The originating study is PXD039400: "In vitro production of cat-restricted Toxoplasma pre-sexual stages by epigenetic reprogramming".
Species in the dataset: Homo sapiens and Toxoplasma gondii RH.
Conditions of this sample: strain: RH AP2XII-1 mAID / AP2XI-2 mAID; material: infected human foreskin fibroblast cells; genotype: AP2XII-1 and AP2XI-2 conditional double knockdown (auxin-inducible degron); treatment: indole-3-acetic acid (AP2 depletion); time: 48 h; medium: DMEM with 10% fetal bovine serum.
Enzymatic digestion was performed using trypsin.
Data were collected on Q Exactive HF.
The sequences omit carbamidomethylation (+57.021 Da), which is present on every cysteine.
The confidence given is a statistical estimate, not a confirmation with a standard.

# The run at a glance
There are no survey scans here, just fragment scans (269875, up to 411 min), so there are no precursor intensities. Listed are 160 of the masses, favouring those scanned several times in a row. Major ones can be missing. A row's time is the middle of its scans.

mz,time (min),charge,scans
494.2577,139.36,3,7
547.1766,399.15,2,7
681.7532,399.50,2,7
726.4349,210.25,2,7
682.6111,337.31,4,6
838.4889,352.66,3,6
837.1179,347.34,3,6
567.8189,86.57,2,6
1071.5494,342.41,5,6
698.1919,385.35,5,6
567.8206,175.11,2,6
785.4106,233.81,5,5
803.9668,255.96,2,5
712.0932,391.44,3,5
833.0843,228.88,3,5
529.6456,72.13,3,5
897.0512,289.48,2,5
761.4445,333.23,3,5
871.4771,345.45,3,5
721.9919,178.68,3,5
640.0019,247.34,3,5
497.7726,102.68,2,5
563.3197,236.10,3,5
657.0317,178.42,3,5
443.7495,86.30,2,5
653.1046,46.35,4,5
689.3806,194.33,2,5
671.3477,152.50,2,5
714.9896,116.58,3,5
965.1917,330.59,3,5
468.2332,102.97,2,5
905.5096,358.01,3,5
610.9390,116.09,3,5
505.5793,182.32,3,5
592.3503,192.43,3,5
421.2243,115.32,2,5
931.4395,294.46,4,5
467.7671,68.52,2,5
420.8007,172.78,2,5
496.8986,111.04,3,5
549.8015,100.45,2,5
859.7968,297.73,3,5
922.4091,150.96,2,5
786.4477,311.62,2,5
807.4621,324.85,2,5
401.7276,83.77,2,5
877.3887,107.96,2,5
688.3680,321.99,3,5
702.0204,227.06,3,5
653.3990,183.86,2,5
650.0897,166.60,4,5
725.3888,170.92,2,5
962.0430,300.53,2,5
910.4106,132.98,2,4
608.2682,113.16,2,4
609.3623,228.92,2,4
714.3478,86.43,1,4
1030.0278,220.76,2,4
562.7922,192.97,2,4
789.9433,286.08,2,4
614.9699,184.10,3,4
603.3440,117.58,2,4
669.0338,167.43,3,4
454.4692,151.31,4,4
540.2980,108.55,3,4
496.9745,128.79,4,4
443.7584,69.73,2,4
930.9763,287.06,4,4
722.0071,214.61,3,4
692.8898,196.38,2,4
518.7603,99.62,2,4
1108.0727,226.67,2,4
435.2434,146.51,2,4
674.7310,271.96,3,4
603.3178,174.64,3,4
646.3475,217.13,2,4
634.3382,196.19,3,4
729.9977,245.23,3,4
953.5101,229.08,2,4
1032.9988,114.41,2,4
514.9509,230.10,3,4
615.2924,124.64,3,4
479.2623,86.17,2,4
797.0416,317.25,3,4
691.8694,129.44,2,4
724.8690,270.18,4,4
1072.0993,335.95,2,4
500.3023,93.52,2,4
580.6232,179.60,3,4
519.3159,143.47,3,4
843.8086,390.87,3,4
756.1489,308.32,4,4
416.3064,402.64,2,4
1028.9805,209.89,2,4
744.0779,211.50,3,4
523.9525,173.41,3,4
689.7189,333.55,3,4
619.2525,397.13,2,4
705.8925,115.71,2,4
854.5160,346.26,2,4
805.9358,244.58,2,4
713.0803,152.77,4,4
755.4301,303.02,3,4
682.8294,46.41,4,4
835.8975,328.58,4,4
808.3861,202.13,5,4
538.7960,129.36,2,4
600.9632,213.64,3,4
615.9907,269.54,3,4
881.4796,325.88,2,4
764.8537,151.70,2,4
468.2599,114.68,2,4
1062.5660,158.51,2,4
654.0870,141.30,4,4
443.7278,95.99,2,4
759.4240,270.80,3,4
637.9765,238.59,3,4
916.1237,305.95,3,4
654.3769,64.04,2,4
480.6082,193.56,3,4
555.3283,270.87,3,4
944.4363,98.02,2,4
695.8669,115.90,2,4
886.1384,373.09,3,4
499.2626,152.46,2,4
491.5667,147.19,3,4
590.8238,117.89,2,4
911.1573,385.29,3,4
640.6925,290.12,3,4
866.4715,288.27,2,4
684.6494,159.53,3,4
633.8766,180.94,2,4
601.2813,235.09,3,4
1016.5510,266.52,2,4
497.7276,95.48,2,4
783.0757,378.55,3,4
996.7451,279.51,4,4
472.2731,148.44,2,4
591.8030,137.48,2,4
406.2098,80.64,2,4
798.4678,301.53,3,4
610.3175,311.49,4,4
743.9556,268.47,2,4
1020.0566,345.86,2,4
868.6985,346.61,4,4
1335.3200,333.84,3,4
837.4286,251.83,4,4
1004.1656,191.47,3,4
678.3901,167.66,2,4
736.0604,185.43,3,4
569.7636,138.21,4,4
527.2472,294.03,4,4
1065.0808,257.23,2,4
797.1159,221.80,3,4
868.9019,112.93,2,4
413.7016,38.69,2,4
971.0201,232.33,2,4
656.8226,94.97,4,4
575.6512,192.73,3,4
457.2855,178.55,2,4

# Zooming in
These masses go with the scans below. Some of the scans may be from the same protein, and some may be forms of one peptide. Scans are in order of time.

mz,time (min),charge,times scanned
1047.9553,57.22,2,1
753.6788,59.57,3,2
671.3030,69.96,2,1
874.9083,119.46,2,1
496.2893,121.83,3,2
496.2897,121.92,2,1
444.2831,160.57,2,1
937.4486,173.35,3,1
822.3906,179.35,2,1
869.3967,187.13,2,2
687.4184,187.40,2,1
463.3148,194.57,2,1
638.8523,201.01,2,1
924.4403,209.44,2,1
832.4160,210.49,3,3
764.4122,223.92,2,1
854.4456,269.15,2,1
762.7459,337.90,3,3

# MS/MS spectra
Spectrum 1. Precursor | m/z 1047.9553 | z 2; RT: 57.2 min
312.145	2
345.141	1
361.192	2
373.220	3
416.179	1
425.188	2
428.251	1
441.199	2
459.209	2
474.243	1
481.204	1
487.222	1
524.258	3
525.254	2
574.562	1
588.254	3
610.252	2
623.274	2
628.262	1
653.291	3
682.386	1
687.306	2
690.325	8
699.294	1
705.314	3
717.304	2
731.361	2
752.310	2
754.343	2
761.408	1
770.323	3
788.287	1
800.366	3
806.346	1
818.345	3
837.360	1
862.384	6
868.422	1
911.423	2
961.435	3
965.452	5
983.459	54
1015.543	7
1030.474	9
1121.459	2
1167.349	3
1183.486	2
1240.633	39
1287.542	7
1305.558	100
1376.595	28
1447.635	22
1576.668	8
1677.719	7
Candidates, best first: unidentified

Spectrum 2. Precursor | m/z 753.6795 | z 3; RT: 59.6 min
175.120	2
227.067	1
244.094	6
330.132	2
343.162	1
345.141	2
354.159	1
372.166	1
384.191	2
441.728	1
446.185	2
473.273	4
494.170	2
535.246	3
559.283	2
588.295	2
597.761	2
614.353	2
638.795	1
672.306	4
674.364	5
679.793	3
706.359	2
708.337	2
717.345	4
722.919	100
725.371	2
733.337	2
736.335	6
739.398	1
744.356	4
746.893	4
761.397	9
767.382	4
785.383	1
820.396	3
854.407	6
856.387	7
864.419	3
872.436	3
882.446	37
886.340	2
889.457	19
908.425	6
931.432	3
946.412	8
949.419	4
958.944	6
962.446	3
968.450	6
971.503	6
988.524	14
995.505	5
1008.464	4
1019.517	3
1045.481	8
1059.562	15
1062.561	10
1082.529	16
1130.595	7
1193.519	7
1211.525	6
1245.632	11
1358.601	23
Candidates, best first: unknown

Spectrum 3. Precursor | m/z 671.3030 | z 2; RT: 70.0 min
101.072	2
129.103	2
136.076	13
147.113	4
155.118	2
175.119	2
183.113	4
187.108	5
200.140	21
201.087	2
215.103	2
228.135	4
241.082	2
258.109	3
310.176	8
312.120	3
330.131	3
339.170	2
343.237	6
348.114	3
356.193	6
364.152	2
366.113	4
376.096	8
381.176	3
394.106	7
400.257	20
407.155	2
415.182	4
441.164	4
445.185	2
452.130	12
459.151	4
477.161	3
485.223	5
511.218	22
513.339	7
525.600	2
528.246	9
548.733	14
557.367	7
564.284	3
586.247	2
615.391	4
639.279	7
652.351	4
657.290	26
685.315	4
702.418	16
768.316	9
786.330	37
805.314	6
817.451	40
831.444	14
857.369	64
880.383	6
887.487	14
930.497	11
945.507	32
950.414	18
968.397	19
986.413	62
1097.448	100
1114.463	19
Candidates, best first:
1. NLQEAEEW[+31.9898]YK - 90%
Peak labels: 1097.448 [y8-17]; 857.369 [y6]; 986.413 [y7]; 786.330 [y5]; 657.290 [y4]; 511.218 [y3-17]; 200.140 [a2]; 968.397 [y7-18]; 1114.463 [y8]; 548.733 [y8-18^2]; 136.076 [imm Y]; 768.316 [y5-18]; 528.246 [y3]; 310.176 [y2]; 639.279 [y4-18]; 356.193 [b3]; 147.113 [y1]; 459.151 [int(EEW[+31.9898]-18)]; 685.315 [b6]; 228.135 [b2]; 258.109 [int(QE)]; 477.161 [int(EEW[+31.9898])]; 312.120 [int(EAE-18)]; 330.131 [int(EAE)]; 129.103 [y1-18]; 339.170 [b3-17]; 201.087 [int(EA)]; 101.072 [imm Q]

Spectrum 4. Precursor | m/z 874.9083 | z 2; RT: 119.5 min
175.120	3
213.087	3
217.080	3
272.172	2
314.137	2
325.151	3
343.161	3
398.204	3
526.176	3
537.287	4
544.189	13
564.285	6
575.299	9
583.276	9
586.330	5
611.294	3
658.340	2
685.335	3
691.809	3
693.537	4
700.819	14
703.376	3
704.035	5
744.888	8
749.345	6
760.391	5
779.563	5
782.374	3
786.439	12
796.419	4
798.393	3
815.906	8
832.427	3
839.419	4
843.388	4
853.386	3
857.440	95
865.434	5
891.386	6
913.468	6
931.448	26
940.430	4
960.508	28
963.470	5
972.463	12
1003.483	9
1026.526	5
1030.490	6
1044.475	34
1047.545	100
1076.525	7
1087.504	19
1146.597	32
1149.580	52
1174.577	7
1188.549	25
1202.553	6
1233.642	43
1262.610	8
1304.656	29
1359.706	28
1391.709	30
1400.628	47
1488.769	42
Candidates, best first:
1. FSLPDTDDPGELADGAK selected as M+1 - 90%
Peak labels: 857.440 [y9]; 1400.628 [y14]; 1188.549 [y12]; 1087.504 [y11]; 700.819 [y14^2]; 972.463 [y10]; 583.276 [int(PGELAD)]; 891.386 [b8]; 760.391 [y8]; 703.376 [y7]; 691.809 [y14-18^2]; 314.137 [int(PDT)]

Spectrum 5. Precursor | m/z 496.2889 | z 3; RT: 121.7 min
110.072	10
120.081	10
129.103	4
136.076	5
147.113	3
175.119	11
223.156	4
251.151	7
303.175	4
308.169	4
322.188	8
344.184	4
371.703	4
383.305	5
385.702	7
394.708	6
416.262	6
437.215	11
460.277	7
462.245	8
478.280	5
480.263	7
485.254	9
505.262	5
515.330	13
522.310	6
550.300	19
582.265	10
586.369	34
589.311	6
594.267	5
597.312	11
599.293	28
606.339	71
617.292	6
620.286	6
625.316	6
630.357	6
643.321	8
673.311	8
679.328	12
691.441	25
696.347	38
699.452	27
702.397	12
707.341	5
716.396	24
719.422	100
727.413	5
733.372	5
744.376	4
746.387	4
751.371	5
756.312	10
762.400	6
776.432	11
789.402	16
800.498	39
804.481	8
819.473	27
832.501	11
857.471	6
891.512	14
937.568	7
Candidates, best first:
1. HLDALHTIAVQLR - 99%
Peak labels: 800.498 [y7]; 586.369 [y5]; 699.452 [y6]; 550.300 [b5]; 515.330 [y4]; 175.119 [y1]; 437.215 [b4]; 110.072 [imm H]; 322.188 [int(ALH)]; 385.702 [b7-18^2]; 937.568 [y8]; 251.151 [b2]; 460.277 [y8-18^2]; 416.262 [y3]; 394.708 [b7^2]; 223.156 [a2]; 344.184 [b6^2]

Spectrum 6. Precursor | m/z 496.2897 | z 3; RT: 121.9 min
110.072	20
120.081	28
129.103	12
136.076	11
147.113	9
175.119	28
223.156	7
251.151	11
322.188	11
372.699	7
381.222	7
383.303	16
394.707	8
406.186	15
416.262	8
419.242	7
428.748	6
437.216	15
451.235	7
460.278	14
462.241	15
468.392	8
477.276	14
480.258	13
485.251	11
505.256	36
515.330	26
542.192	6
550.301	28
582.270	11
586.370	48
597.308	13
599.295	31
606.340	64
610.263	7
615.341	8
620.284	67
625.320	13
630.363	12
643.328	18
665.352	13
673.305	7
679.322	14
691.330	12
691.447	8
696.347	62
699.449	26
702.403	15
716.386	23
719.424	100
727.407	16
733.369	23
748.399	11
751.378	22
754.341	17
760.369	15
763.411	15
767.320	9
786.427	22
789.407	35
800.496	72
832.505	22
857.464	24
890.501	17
Same precursor as scan 5 and at about the same time. The peaks in common include scan 5's b5, b7^2, y1, y3, y4, y5, y6 and y7.
Candidates, best first:
1. HLDALHTIAVQLR - 99%
Peak labels: 800.496 [y7]; 586.370 [y5]; 550.301 [b5]; 175.119 [y1]; 699.449 [y6]; 515.330 [y4]; 110.072 [imm H]; 437.216 [b4]; 460.278 [y8-18^2]; 322.188 [int(ALH)]; 251.151 [b2]; 394.707 [b7^2]; 416.262 [y3]; 223.156 [a2]

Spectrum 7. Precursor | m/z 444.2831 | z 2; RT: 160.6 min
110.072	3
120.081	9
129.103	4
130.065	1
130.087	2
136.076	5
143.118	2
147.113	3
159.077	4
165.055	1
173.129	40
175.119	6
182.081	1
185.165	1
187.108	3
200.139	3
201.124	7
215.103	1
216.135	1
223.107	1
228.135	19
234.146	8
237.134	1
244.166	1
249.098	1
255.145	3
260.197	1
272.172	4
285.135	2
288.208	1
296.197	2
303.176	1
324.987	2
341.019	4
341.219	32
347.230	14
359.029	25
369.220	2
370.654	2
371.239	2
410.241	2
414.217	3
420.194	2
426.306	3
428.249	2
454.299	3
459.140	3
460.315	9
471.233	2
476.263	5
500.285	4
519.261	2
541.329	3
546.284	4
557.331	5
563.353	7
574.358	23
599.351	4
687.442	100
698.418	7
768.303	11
Candidates, best first:
1. SILNLLSK - 99%
Peak labels: 687.442 [y6]; 173.129 [a2]; 341.219 [int(ILN)]; 574.358 [y5]; 228.135 [int(LN)]; 347.230 [y3]; 460.315 [y4]; 234.146 [y2]; 201.124 [b2]; 557.331 [y5-17]; 129.103 [y1-18]; 147.113 [y1]; 200.139 [int(LN-28)]; 296.197 [b3-18]; 130.087 [y1-17]; 428.249 [b4]; 410.241 [b4-18]; 216.135 [y2-18]

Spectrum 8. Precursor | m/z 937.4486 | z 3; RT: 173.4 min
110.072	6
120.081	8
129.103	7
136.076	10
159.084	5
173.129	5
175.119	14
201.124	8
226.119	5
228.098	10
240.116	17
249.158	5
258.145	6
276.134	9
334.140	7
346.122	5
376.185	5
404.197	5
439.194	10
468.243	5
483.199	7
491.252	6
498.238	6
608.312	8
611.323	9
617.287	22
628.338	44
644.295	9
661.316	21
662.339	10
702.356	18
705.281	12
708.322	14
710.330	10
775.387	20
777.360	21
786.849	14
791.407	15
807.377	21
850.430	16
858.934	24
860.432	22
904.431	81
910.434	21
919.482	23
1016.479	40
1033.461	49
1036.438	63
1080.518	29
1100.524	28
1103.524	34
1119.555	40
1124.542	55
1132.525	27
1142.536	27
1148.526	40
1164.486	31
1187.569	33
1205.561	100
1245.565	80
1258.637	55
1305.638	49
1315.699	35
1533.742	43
Candidates, best first: no reliable match

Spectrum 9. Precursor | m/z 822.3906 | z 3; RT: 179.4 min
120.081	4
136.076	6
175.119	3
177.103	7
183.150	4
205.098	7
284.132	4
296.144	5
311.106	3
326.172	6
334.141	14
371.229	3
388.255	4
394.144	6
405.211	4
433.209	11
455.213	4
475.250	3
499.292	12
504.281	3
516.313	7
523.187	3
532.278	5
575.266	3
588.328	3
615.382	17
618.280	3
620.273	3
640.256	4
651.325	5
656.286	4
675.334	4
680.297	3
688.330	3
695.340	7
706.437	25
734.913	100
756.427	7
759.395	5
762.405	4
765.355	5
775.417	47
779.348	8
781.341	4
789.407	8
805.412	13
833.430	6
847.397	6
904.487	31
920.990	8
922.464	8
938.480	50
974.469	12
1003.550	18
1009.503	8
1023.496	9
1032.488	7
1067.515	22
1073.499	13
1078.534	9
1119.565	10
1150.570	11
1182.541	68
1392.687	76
Candidates, best first: none found

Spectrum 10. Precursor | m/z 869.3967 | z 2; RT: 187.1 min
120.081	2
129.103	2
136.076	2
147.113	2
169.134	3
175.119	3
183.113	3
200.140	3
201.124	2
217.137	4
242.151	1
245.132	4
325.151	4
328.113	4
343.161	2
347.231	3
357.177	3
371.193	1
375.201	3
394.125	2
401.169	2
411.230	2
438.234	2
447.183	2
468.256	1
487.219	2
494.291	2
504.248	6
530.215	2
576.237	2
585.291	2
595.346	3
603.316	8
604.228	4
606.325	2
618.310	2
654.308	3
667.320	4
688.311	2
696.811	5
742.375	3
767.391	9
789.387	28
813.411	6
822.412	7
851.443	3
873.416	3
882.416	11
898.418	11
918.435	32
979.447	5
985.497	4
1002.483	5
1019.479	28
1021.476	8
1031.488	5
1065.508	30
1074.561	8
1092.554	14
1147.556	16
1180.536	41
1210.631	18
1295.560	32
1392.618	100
Candidates, best first:
1. LMTPDDFEWVEAER - 99%
Peak labels: 1392.618 [y11]; 1180.536 [y9]; 1295.560 [y10]; 918.435 [y7]; 1065.508 [y8]; 789.387 [y6]; 603.316 [y5]; 504.248 [y4]; 696.811 [y11^2]; 217.137 [a2]; 328.113 [int(PDD)]; 604.228 [int(PDDFE)]; 245.132 [b2]; 375.201 [y3]; 175.119 [y1]; 120.081 [imm F]; 487.219 [y4-17]
Further peaks fit a co-eluting peptide: QVDIQTSTELLDLKHDGDTFSIK (3+, m/z 868.44): 147.113 [y1]; 343.161 [b3]; 347.231 [y3]; 595.346 [y5]; 1002.483 [b9]; 1019.479 [y9]

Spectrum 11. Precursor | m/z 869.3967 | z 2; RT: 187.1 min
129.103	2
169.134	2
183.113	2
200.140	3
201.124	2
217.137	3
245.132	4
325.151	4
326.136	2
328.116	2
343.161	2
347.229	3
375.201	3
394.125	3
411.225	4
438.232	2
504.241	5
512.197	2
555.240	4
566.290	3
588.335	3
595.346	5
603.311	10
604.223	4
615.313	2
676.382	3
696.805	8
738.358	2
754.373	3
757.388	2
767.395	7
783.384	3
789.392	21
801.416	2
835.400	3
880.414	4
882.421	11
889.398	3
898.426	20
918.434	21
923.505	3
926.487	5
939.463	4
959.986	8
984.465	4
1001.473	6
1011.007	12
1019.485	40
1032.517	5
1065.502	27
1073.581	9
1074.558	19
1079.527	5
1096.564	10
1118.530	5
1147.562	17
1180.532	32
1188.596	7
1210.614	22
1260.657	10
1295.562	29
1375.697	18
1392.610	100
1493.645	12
The same precursor as scan 10 and at about the same time. The peaks in common include scan 10's y5, y6, y7, y8, y9, y10, y11 and y11^2.
Candidates, best first:
1. LMTPDDFEWVEAER - 99%
Peak labels: 1392.610 [y11]; 1180.532 [y9]; 1295.562 [y10]; 1065.502 [y8]; 918.434 [y7]; 789.392 [y6]; 1493.645 [y12]; 603.311 [y5]; 696.805 [y11^2]; 504.241 [y4]; 604.223 [int(PDDFE)]; 245.132 [b2]; 217.137 [a2]; 375.201 [y3]; 328.116 [int(PDD)]
Further peaks fit a co-eluting peptide: QVDIQTSTELLDLKHDGDTFSIK (3+, m/z 868.44): 343.161 [b3]; 347.229 [y3]; 595.346 [y5]; 767.395 [y7]; 882.421 [y8]; 1019.485 [y9]; 1260.657 [y11]; 1375.697 [y12]

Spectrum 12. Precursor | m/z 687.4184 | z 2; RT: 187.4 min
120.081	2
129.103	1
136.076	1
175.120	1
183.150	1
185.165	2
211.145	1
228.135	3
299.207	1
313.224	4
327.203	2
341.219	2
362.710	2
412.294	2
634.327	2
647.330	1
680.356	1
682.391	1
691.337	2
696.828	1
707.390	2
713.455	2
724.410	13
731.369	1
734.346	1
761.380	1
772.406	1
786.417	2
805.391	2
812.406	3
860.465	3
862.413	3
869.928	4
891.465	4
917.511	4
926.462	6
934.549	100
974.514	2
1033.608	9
Candidates, best first:
1. LGGLVPLPALGNPR - 90%
Peak labels: 934.549 [y9]; 724.410 [y7]; 313.224 [a4]; 228.135 [b3]; 327.203 [int(GGLV)]; 707.390 [y7-17]; 341.219 [b4]; 362.710 [y7^2]; 183.150 [int(PL-28)]; 211.145 [int(PL)]; 175.120 [y1]

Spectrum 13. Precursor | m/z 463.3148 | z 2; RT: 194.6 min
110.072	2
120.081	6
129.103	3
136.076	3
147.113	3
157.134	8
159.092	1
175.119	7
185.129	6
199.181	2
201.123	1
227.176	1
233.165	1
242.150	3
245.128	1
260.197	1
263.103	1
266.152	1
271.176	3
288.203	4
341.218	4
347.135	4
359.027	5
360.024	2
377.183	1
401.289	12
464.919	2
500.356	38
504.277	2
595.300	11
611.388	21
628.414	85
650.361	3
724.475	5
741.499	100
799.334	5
Candidates, best first:
1. ALLQVLLR - 99%
Peak labels: 741.499 [y6]; 628.414 [y5]; 500.356 [y4]; 611.388 [y5-17]; 401.289 [y3]; 157.134 [a2]; 175.119 [y1]; 185.129 [b2]; 724.475 [y6-17]; 288.203 [y2]; 341.218 [int(LQV)]; 242.150 [int(LQ)]; 271.176 [y2-17]; 199.181 [int(LL-28)]; 227.176 [int(LL)]

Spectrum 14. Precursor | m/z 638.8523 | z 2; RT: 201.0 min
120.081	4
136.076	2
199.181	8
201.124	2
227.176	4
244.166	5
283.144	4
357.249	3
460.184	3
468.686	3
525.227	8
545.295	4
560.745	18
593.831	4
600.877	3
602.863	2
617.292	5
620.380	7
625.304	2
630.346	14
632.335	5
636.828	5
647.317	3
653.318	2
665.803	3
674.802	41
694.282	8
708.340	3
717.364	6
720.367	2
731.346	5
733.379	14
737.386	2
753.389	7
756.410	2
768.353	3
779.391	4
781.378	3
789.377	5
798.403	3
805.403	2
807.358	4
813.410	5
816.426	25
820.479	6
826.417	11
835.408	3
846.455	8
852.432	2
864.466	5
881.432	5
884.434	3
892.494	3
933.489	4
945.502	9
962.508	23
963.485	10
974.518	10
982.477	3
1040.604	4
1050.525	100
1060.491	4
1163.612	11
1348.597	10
Candidates, best first:
1. IISFWSADLPK - 99%
Peak labels: 1050.525 [y9]; 816.426 [y7]; 630.346 [y6]; 1163.612 [y10]; 199.181 [a2]; 244.166 [y2]; 120.081 [imm F]; 227.176 [b2]; 460.184 [int(WSAD)]; 357.249 [y3]

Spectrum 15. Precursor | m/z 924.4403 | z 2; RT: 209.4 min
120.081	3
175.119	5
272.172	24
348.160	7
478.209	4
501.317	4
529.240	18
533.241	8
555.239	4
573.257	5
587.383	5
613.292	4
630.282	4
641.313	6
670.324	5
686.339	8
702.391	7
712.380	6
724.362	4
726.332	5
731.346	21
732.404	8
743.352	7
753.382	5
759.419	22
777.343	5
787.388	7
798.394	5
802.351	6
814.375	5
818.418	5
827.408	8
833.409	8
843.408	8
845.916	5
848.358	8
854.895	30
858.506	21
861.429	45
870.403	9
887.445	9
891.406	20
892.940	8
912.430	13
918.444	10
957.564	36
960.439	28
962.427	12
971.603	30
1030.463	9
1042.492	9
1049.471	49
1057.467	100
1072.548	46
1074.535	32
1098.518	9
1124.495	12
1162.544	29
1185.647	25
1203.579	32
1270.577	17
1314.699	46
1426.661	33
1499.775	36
Candidates, best first:
1. TGDALDLLSANFGADDPR - 90%
Peak labels: 1049.471 [y10]; 1162.544 [y11]; 272.172 [y2]; 891.406 [y8]; 962.427 [y9]; 686.339 [b7]; 175.119 [y1]; 573.257 [b6]; 777.343 [y7]; 630.282 [y6]; 555.239 [b6-18]; 120.081 [imm F]

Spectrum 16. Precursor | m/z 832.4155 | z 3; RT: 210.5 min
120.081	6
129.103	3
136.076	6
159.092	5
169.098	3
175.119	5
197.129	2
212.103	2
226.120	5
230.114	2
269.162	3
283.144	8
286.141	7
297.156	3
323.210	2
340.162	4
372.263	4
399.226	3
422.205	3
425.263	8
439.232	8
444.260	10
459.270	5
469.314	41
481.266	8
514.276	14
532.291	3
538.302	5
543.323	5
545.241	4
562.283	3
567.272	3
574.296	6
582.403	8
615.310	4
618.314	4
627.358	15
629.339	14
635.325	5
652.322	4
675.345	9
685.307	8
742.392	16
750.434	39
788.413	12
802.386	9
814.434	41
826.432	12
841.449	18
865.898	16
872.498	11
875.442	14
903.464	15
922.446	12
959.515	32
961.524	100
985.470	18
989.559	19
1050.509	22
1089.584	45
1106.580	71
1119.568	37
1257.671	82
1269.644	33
Candidates, best first:
1. VPNAFDGTYSWPAGAPNPLDIHR - 90%
Peak labels: 961.524 [y8]; 1257.671 [y12]; 1089.584 [y10]; 750.434 [y6]; 629.339 [y12^2]; 481.266 [y8^2]; 425.263 [y3]; 136.076 [imm Y]; 120.081 [imm F]; 175.119 [y1]; 226.120 [int(PAG)]; 159.092 [imm W]; 340.162 [int(GAPN)]; 545.241 [int(PNAFD)]; 297.156 [int(PAGA)]; 197.129 [b2]

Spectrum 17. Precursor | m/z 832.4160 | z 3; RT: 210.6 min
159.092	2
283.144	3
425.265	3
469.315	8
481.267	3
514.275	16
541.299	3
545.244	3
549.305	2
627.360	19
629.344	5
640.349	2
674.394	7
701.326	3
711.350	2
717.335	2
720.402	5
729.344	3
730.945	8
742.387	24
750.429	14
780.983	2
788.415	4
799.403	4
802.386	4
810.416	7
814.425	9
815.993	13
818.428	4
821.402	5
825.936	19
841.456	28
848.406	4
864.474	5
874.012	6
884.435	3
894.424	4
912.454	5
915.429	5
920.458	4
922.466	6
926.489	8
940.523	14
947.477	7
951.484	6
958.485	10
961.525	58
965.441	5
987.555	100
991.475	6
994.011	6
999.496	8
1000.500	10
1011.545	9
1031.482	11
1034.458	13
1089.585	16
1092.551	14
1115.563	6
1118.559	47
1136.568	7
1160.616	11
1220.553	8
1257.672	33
The same precursor as scan 16 and at about the same time. Recurring here: scan 16's y3, y6, y8, y8^2, y10, y12 and y12^2.
Candidates, best first:
1. VPNAFDGTYSWPAGAPNPLDIHR - 90%
Peak labels: 961.525 [y8]; 1257.672 [y12]; 1089.585 [y10]; 750.429 [y6]; 1034.458 [b10-18]; 1160.616 [y11]; 1220.553 [b11-18]; 965.441 [b9]; 629.344 [y12^2]; 864.474 [y7]; 481.267 [y8^2]; 425.265 [y3]; 701.326 [b7]; 283.144 [int(PNA)]; 159.092 [imm W]
Further peaks fit a co-eluting peptide: ALDQLVDEGKEAADTNPPATLCAVVDLPQNR (4+, m/z 830.92): 514.275 [y4]; 541.299 [b5]; 627.360 [y5]; 742.387 [y6]; 841.456 [y7]; 884.435 [b8]; 940.523 [y8]

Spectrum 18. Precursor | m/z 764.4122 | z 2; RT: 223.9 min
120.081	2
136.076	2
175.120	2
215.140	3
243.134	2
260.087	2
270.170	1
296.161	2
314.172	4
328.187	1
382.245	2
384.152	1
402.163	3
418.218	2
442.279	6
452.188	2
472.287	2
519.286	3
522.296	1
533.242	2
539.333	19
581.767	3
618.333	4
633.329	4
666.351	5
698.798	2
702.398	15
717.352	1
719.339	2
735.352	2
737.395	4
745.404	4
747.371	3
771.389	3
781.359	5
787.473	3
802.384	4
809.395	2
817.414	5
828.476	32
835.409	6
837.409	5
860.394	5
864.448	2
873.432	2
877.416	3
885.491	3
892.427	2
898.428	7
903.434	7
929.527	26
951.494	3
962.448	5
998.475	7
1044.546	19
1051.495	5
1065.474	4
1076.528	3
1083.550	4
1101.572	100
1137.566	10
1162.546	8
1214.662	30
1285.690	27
Candidates, best first:
1. EIALGDTPLSLGWR - 99%
Peak labels: 1101.572 [y10]; 828.476 [y7]; 1214.662 [y11]; 1285.690 [y12]; 929.527 [y8]; 1044.546 [y9]; 1083.550 [y10-18]; 314.172 [b3]; 618.333 [y5]; 215.140 [a2]; 418.218 [y3]; 243.134 [b2]; 296.161 [b3-18]; 175.120 [y1]

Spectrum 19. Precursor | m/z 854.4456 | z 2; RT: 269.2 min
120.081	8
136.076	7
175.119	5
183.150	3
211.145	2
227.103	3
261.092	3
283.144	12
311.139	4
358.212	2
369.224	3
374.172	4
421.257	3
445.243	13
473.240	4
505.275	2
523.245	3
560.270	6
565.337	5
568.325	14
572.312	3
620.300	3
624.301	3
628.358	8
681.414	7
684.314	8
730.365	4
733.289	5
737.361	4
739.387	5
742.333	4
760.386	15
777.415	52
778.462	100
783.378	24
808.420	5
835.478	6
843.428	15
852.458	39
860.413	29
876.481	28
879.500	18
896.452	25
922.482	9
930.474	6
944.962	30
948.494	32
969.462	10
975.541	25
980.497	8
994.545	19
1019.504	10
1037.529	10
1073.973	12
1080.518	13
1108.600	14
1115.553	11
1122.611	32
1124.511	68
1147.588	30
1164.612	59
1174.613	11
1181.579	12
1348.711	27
Candidates, best first:
1. EMVPEFVVPDLTGFK - 60%
Peak labels: 777.415 [y7]; 1122.611 [y10]; 876.481 [y8]; 1348.711 [y12]; 975.541 [y9]; 760.386 [y7-17]; 120.081 [imm F]; 565.337 [y5]; 473.240 [int(VPEF)]; 374.172 [int(PEF)]; 261.092 [b2]

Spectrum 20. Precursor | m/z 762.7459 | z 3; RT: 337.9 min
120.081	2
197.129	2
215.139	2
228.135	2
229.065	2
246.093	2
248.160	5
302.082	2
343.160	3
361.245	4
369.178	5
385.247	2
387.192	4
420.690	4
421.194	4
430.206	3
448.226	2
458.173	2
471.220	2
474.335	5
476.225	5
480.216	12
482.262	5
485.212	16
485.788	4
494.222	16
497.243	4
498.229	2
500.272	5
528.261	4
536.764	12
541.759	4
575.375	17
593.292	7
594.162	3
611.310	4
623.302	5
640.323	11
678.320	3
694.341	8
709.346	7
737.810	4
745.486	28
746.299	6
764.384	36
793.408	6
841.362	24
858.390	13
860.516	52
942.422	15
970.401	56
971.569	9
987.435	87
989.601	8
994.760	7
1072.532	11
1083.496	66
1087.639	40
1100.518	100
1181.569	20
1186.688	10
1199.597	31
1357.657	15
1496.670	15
Candidates, best first:
1. QLNHFW[+31.9898]EIVVQDGITLITK - 90%
Peak labels: 1100.518 [b8]; 987.435 [b7]; 1083.496 [b8-17]; 970.401 [b7-17]; 860.516 [y8]; 1087.639 [y10]; 1199.597 [b9]; 745.486 [y7]; 841.362 [b6-17]; 1181.569 [b9-18]; 575.375 [y5]; 494.222 [b7^2]; 485.212 [b7-18^2]; 858.390 [b6]; 640.323 [b5]; 1186.688 [y11]; 248.160 [y2]; 476.225 [b4-17]; 623.302 [b5-17]; 474.335 [y4]; 361.245 [y3]; 541.759 [b8-18^2]; 420.690 [b6-18^2]; 485.788 [y9-18^2]; 387.192 [int(DGIT)]; 343.160 [int(VQD)]; 215.139 [int(IT)]; 385.247 [int(GITL)]; 228.135 [int(LN)]; 120.081 [imm F]; 197.129 [int(IT-18)]

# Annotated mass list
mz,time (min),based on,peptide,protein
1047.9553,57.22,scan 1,unknown,-
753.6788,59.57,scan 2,unknown,-
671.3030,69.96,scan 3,NLQEAEEW[+31.9898]YK,VIM (or a close relative)
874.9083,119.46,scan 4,FSLPDTDDPGELADGAK selected as M+1,TGF beta receptor associated-like protein (A0A125YV11)
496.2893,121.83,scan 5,HLDALHTIAVQLR,TGF beta receptor associated-like protein (A0A125YV11)
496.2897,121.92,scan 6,HLDALHTIAVQLR,TGF beta receptor associated-like protein (A0A125YV11)
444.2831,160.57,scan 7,SILNLLSK,TGF beta receptor associated-like protein (A0A125YV11)
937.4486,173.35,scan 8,unknown,-
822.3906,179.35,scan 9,unknown,-
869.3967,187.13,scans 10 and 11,LMTPDDFEWVEAER,Putative transmembrane protein (B9Q7I2)
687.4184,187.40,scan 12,LGGLVPLPALGNPR,TGF beta receptor associated-like protein (A0A125YV11)
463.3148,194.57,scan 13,ALLQVLLR,TGF beta receptor associated-like protein (A0A125YV11)
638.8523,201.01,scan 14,IISFWSADLPK,TGF beta receptor associated-like protein (A0A125YV11)
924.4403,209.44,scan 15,TGDALDLLSANFGADDPR,TGF beta receptor associated-like protein (A0A125YV11)
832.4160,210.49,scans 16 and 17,VPNAFDGTYSWPAGAPNPLDIHR,Putative transmembrane protein (B9Q7I2)
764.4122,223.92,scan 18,EIALGDTPLSLGWR,TGF beta receptor associated-like protein (A0A125YV11)
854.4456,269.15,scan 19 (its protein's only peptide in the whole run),EMVPEFVVPDLTGFK (uncertain),"MRPL41, if the peptide is right (rests on one peptide)"
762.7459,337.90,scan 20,QLNHFW[+31.9898]EIVVQDGITLITK,XRCC5

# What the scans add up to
- Scans 4, 5, 6, 7, 12, 13, 14, 15 and 18: 8 peptides of TGF beta receptor associated-like protein (TGVEG_315530, A0A125YV11, Toxoplasma gondii). These scans cover residues 40-56, 164-177, 333-350, 389-399, 813-825, 912-925, 967-974 and 996-1003 of its 1145 residues.
- Scans 10, 11, 16 and 17: 2 peptides of Putative transmembrane protein (BN1205_065110, B9Q7I2, Toxoplasma gondii). These scans cover residues 162-184 and 225-238 of its 266 residues.